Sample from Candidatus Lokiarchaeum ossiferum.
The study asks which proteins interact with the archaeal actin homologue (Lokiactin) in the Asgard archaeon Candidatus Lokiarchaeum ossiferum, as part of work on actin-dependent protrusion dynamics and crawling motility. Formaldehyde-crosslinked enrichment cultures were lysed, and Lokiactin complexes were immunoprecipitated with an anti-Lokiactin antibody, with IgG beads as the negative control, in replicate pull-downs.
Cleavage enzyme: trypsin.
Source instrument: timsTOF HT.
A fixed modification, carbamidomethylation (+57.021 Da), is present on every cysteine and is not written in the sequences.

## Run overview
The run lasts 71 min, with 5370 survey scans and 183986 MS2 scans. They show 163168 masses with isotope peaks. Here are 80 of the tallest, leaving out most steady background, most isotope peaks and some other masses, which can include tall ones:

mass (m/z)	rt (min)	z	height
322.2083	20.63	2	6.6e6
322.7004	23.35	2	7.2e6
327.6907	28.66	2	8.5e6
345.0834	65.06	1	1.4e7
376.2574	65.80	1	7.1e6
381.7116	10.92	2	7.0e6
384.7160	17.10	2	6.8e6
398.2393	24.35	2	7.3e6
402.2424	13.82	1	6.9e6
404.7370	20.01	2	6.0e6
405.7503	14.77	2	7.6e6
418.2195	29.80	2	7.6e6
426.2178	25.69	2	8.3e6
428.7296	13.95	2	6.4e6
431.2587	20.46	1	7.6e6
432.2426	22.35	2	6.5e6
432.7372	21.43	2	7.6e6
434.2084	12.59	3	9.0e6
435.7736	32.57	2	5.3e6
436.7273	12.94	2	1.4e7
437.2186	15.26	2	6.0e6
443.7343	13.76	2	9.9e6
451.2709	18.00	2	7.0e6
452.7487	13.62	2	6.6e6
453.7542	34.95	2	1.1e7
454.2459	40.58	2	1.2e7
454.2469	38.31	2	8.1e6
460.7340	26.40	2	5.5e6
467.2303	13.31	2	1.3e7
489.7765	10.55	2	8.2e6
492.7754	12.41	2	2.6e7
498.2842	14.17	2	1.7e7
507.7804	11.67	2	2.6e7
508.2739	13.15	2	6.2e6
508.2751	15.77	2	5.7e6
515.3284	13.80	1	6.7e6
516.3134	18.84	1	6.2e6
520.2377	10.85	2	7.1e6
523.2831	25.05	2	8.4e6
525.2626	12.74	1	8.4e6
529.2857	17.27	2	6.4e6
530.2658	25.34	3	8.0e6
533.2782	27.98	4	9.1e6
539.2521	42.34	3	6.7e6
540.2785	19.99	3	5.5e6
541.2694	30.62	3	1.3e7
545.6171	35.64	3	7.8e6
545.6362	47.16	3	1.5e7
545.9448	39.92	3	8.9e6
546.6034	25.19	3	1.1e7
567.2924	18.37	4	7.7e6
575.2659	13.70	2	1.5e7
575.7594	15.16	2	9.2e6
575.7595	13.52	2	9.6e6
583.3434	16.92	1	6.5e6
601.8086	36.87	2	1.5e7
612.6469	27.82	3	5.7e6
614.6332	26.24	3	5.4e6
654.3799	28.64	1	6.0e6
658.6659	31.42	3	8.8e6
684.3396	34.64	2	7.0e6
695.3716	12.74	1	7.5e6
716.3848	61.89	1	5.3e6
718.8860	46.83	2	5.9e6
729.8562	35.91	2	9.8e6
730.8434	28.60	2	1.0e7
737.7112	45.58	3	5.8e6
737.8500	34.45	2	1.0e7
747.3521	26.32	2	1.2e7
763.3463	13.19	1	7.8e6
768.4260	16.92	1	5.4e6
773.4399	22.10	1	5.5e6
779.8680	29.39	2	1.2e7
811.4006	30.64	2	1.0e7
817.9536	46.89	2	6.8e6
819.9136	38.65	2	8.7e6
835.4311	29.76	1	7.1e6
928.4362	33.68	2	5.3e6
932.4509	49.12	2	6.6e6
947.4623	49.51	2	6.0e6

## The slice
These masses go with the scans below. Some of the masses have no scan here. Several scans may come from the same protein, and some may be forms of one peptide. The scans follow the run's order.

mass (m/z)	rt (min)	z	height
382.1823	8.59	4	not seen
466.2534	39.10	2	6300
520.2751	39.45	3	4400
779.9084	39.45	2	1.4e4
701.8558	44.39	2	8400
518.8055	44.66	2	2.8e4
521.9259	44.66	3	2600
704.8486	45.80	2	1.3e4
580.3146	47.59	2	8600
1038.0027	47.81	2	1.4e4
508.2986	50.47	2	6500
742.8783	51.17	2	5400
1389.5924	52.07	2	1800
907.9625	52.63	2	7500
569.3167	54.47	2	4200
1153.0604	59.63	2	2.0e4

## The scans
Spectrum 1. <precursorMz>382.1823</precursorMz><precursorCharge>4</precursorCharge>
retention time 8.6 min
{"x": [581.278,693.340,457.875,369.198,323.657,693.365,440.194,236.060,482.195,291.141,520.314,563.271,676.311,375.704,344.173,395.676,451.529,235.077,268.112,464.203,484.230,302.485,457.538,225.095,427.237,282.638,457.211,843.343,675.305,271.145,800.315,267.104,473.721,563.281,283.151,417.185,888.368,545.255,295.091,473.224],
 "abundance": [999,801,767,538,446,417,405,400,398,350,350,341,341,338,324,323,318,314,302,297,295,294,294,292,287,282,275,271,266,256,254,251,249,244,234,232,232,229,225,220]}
Best candidate: GVNRHEHDPDHGR
Assignment confidence: 99%
Peak assignments:
y5 581.28
b6 693.34
y3 369.20
y5 2+ 291.14
y5-H2O 563.27
b12 2+ 676.31
y4 484.23
b4 427.24
y11 3+ 457.21
b3 271.15
y7 2+ 417.19
b8 2+ 473.22

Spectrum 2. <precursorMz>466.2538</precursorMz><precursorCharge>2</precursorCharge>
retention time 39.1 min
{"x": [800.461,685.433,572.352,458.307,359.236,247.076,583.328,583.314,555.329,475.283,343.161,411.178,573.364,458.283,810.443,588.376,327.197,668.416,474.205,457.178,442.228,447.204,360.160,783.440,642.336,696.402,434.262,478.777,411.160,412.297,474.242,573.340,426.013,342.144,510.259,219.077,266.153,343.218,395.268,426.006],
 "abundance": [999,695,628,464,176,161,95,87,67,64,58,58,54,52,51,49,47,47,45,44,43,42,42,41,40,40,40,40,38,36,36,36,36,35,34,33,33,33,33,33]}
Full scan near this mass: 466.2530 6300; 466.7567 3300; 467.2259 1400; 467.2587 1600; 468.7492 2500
Best candidate: MDLNVIAR
Assignment confidence: 99%
Peak assignments:
y7 800.46
y6 685.43
y5 572.35
y4 458.31
y3 359.24
b2 247.08
y5-NH3 555.33
internal-DLN 343.16
y6-NH3 668.42
b4 474.21
b4-NH3 457.18
internal-DLNV 442.23
b3 360.16
y7-NH3 783.44
b3-H2O 342.14
a2 219.08
y6 2+ 343.22

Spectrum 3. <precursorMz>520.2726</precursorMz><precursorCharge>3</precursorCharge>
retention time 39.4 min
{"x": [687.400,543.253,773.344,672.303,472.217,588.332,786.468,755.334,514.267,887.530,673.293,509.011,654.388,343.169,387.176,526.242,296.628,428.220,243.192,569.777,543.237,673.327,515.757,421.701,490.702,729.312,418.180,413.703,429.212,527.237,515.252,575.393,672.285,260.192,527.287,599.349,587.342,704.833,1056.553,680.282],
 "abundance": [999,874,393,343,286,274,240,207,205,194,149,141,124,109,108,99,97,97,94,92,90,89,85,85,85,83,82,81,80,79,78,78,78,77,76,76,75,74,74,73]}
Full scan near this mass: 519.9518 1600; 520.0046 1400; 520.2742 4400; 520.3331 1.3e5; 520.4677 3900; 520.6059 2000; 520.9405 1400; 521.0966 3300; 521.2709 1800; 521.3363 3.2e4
Best candidate: RADEAETVVNDVIK
Assignment confidence: 99%
Peak assignments:
y6 687.40
b5 543.25
b7 773.34
b6 672.30
b4 472.22
y5 588.33
y7 786.47
b7-H2O 755.33
parent-H2O 3+ 514.27
y8 887.53
b3 343.17
b7 2+ 387.18
y2 260.19

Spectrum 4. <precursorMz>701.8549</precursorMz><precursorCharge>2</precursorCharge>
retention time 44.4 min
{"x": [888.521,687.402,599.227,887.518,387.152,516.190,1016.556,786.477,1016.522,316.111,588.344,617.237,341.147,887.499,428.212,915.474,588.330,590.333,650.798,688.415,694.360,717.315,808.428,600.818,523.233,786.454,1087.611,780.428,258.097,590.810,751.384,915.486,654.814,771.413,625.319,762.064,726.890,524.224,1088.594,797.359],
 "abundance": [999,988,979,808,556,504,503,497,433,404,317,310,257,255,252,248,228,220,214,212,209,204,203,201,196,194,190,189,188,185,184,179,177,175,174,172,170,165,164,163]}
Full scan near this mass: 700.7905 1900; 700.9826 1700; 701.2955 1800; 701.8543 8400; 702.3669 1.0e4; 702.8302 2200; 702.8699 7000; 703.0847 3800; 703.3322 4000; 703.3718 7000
Relative to scan 3, the neutral mass is about 156.10 Da lighter. Recurring here: scan 3's y5, y6, y7 and y8. Shifted by that mass: that scan's b4 to 316.11 (b3 here), b5 to 387.15 (b4 here), b6 to 516.19 (b5 here), b7 to 617.24 (b6 here).
Best candidate: ADEAETVVNDVIK
Assignment confidence: 99%
Peak assignments:
y6 687.40
b6-H2O 599.23
y8 887.52
b4 387.15
b5 516.19
y9 1016.56
y7 786.48
b3 316.11
b6 617.24
internal-VVND 428.21
y5 588.33
y10 1087.61
b8-H2O 797.36

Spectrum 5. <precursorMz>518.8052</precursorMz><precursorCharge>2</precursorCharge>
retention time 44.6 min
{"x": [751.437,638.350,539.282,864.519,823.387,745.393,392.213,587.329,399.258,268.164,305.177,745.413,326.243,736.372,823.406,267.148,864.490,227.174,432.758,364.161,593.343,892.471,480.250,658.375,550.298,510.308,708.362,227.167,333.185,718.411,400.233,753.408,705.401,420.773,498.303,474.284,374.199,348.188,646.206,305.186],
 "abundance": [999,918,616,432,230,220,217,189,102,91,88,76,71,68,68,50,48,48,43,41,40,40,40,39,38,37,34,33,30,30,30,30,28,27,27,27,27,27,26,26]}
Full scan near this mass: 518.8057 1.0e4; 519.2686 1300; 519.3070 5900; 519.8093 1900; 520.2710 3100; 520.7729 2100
Best candidate: ATILVFSTGK
Assignment confidence: 99%
Peak assignments:
y7 751.44
y6 638.35
y5 539.28
y8 864.52
y4 392.21
b4 399.26
b3-H2O 268.16
internal-ILV 326.24
internal-IL 227.17
y8 2+ 432.76
y9-H2O 2+ 474.28
y4-H2O 374.20
y3 305.19

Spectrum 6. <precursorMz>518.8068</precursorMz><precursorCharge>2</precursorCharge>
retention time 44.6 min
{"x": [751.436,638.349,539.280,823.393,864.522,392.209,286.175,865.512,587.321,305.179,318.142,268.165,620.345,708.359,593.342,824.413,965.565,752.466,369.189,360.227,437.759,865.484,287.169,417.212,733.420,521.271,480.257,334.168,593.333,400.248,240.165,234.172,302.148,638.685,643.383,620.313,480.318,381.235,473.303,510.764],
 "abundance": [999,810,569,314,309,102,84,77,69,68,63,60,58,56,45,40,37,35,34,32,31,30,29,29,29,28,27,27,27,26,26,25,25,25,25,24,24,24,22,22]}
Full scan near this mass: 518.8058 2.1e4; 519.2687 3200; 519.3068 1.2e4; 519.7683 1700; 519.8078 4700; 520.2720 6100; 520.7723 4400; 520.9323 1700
The same precursor as scan 5 and at about the same time. The peaks in common include scan 5's y3, y4, y5, y6, y7 and y8.
Best candidate: ATILVFSTGK
Assignment confidence: 99%
Peak assignments:
y7 751.44
y6 638.35
y5 539.28
y8 864.52
y4 392.21
b3 286.18
y3 305.18
b3-H2O 268.17
y6-H2O 620.35
y9 965.57
internal-LVF 360.23
y3-H2O 287.17
y7-H2O 733.42
y5-H2O 521.27
b5-H2O 480.32

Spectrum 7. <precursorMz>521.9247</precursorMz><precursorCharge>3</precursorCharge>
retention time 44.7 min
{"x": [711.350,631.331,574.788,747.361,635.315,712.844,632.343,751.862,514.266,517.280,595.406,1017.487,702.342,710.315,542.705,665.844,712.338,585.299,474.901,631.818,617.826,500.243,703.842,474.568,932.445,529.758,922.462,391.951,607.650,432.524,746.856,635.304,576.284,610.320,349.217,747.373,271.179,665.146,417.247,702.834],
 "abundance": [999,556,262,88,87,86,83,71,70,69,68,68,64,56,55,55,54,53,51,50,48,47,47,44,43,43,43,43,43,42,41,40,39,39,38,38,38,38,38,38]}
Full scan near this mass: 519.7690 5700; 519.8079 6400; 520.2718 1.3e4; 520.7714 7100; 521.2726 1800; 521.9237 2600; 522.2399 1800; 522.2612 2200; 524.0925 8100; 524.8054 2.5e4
Best candidate: AACIDRIESMIER
Assignment confidence: 99%
Peak assignments:
y11 2+ 711.35
y10 2+ 631.33
y9 2+ 574.79
y5 635.32
y8 2+ 517.28
y11-H2O 2+ 702.34
y11 3+ isotope 474.90
y11 3+ 474.57
y12 2+ 746.86
y3 417.25
y11-NH3 2+ 702.83

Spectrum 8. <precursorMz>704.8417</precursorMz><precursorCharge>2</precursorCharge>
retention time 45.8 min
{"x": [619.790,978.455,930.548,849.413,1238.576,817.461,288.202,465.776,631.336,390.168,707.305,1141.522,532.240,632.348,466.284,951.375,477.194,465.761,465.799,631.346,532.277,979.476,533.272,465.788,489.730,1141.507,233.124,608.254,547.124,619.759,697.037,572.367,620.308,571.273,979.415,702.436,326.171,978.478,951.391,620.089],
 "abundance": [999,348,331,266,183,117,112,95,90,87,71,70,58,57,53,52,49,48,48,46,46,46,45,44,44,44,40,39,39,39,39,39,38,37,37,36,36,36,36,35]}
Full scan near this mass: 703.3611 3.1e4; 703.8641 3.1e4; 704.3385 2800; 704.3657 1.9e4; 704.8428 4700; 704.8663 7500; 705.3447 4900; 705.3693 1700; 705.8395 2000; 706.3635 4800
Best candidate: AVPYESMVEDIR
Assignment confidence: 99%
Peak assignments:
y10 2+ 619.79
y8 978.46
y7 849.41
y10 1238.58
y2 288.20
y5 631.34
internal-PYE 390.17
internal-PYESMV 707.31
y9 1141.52
y4 532.28
y8 2+ 489.73
y9 2+ 571.27

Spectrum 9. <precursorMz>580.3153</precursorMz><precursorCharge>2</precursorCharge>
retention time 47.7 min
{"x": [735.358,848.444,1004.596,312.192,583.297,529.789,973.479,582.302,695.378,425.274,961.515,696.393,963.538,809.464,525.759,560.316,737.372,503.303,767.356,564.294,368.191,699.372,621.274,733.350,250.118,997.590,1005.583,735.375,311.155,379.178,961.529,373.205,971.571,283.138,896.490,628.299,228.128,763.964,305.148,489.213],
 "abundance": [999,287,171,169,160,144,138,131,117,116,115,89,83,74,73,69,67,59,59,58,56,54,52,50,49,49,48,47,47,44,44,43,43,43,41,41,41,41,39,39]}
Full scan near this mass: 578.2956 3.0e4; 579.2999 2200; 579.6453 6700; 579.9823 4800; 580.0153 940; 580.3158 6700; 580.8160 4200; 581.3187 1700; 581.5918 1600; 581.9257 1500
Best candidate: TPLLPNYWR
Assignment confidence: 80%
Next best: something else 20%
Peak assignments:
y5 735.36
y6 848.44
b3 312.19
y8 2+ 529.79
b4 425.27
y4-NH3 621.27
y7 961.53

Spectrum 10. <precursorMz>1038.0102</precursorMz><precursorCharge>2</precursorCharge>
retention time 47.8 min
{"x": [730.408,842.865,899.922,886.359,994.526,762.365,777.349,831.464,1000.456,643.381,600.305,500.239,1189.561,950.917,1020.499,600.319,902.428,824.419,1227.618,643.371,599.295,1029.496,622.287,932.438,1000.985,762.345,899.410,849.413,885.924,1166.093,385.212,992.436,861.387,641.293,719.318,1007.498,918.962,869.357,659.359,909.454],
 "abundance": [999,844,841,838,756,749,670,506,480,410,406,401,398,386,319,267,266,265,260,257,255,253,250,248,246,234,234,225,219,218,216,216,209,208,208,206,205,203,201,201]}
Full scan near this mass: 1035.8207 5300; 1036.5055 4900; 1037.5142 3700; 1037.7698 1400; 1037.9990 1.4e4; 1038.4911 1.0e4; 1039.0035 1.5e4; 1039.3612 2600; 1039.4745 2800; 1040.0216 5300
Best candidate: GEVVDVYSTMYTSPTNLAK
Assignment confidence: 99%
Peak assignments:
y7 730.41
y9 994.53
b7 762.37
y8 831.46
y6 643.38
b5 500.24
parent-NH3 2+ 1029.50
b9-H2O 932.44
y18-NH3 2+ 1000.99
b8 849.41
b4 385.21

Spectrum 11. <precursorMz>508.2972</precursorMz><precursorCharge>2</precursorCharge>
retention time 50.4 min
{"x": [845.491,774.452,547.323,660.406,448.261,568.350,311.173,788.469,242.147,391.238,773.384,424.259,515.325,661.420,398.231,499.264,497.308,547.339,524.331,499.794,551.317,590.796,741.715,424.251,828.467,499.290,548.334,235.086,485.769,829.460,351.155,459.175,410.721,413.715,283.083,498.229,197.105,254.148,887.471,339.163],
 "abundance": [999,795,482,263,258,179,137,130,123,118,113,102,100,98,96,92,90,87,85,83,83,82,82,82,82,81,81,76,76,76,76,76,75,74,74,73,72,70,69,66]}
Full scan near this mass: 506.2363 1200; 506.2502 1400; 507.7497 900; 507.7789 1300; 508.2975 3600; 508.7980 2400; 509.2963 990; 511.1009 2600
Best candidate: GLANLVGIMK
Assignment confidence: 99%
Peak assignments:
y8 845.49
y7 774.45
y5 547.32
y6 660.41
y4 448.26
b6 568.35
b3 242.15
y3 391.24
parent-NH3 2+ 499.79
b6-NH3 551.32
y8-NH3 828.47
parent-H2O 2+ 499.29
b4-NH3 339.16

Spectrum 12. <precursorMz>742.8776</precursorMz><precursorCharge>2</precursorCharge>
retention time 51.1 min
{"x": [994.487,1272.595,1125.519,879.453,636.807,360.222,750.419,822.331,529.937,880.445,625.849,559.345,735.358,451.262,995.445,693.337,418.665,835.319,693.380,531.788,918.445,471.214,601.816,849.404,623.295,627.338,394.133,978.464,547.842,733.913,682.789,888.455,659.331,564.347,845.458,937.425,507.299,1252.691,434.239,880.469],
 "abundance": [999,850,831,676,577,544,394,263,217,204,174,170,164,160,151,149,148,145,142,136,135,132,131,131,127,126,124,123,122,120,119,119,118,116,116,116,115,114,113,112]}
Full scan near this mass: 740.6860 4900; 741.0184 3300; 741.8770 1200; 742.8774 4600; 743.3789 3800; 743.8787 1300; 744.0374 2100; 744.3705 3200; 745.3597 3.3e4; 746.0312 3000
Best candidate: VIFMDEGEIIYR
Assignment confidence: 99%
Peak assignments:
y8 994.49
y10 1272.60
y9 1125.52
y7 879.45
y10 2+ 636.81
b3 360.22
y6 750.42
y3 451.26
y11 2+ 693.34
y5 693.38
y4 564.35
y3-NH3 434.24

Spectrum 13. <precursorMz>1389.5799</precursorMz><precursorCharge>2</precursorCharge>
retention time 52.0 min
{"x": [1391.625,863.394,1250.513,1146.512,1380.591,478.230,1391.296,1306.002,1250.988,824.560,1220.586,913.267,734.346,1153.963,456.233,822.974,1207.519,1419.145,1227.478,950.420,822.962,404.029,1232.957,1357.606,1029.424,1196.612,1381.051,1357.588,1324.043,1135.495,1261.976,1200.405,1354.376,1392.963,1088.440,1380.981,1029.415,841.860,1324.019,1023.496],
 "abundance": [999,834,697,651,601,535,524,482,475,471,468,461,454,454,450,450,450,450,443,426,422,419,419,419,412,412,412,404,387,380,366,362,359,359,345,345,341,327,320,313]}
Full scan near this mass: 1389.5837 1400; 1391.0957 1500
Best candidate: EYDVAREPGEEPTFEEEEEM[Oxidation]SFL
Assignment confidence: 90%
Peak assignments:
b7 863.39
b21 2+ 1250.51
b10 1146.51
parent-H2O 2+ 1380.59
b6 734.35
parent-CH4SO 2+ 1357.59
b22 2+ 1324.04
y8 1029.42

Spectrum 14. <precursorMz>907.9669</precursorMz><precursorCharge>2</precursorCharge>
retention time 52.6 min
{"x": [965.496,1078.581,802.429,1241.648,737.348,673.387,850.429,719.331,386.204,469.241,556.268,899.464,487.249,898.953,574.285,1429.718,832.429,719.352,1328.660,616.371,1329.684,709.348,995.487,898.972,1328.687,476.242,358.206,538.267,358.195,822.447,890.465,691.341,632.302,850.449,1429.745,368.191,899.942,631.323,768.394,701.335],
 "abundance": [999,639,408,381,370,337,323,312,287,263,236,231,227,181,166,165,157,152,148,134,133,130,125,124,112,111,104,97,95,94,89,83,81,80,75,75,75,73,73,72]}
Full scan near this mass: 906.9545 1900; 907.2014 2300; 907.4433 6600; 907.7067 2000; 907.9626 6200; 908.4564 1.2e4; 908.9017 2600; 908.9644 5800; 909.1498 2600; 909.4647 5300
Best candidate: SAGGLTSYIYEGNELIK
Assignment confidence: 99%
Peak assignments:
y8 965.50
y9 1078.58
y7 802.43
y10 1241.65
b8 737.35
y6 673.39
b9 850.43
b8-H2O 719.33
b5 386.20
b6-H2O 469.24
b7-H2O 556.27
parent-NH3 2+ 899.46
b6 487.25
parent-H2O 2+ 898.95
b7 574.29
y12 1429.72
b9-H2O 832.43
y11 1328.66
y5 616.37
a8 709.35
b10-H2O 995.49
a5 358.21
b5-H2O 368.19

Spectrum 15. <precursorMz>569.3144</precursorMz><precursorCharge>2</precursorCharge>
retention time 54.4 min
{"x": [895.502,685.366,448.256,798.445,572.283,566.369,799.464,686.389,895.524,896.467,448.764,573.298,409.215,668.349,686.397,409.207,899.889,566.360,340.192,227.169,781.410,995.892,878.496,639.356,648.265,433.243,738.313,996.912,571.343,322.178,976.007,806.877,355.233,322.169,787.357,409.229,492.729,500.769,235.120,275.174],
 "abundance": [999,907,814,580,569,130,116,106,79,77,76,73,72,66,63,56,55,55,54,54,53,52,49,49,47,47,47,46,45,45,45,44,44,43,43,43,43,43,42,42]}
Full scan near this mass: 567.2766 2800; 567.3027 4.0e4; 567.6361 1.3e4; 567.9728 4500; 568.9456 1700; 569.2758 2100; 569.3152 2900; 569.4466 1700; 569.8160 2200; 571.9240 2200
Best candidate: ELPLIYSFR
Assignment confidence: 99%
Peak assignments:
y7 895.50
y5 685.37
y7 2+ 448.26
y6 798.45
y4 572.28
y3 409.22
y5-NH3 668.35
b5 566.36
b3 340.19
y6-NH3 781.41
b3-H2O 322.18

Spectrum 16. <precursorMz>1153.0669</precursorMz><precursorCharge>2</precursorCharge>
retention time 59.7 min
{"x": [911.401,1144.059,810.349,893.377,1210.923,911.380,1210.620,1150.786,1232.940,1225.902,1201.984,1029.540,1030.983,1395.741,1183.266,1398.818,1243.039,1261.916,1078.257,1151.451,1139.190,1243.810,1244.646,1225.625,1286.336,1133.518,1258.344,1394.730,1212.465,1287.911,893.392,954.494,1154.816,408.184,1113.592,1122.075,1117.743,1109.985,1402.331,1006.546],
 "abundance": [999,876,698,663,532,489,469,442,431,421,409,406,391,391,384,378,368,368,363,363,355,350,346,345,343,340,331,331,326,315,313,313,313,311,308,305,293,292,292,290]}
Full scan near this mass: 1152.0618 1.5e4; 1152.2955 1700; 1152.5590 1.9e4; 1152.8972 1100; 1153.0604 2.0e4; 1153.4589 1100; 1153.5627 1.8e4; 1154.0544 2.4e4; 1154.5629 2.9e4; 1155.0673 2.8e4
Best candidate: VGYSQGSMTPAEFNITSFIQK
Assignment confidence: 60%
Next best: something else 40%
Peak assignments:
b9 911.40
parent-H2O 2+ 1144.06
b8 810.35
b9-H2O 893.38
y12 isotope 1395.74
y12 1394.73

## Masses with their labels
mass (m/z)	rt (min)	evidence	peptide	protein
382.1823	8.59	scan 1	GVNRHEHDPDHGR	beta-galactosidase (A0ABY6HW91)
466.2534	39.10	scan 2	MDLNVIAR	a variant or close relative of tbp
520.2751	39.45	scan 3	RADEAETVVNDVIK	tbp
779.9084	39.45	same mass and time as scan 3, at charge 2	RADEAETVVNDVIK	tbp
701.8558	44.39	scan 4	ADEAETVVNDVIK	tbp
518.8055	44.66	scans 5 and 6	ATILVFSTGK	tbp
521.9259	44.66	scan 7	AACIDRIESMIER	beta-galactosidase (A0ABY6HW91)
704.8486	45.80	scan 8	AVPYESMVEDIR	beta-galactosidase (A0ABY6HW91)
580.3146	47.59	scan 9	TPLLPNYWR (uncertain)	beta-galactosidase (A0ABY6HW91), if the peptide is right
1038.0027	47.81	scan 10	GEVVDVYSTMYTSPTNLAK	beta-galactosidase (A0ABY6HW91)
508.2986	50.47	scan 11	GLANLVGIMK	beta-galactosidase (A0ABY6HW91)
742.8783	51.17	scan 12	VIFMDEGEIIYR	Trehalose/maltose import ATP-binding protein MalK (A0ABY6HUG6)
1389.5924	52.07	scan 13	EYDVAREPGEEPTFEEEEEM[Oxidation]SFL	tbp
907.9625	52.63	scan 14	SAGGLTSYIYEGNELIK	beta-galactosidase (A0ABY6HW91)
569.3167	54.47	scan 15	ELPLIYSFR	beta-galactosidase (A0ABY6HW91)
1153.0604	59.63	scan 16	VGYSQGSMTPAEFNITSFIQK (uncertain)	beta-galactosidase (A0ABY6HW91), if the peptide is right

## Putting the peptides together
- Scans 1, 7, 8, 10, 11, 14 and 15: 7 peptides of beta-galactosidase (NEF87_002912, A0ABY6HW91). These scans cover residues 353-377, 433-445, 491-509, 772-788, 805-814 and 1020-1028 of its 1051 residues. Scans 9 and 16 may belong here too.
- Scans 2, 3, 4, 5, 6 and 13: 5 peptides of TATA-box-binding protein (tbp, A0ABY6HRB7) or of its close relatives.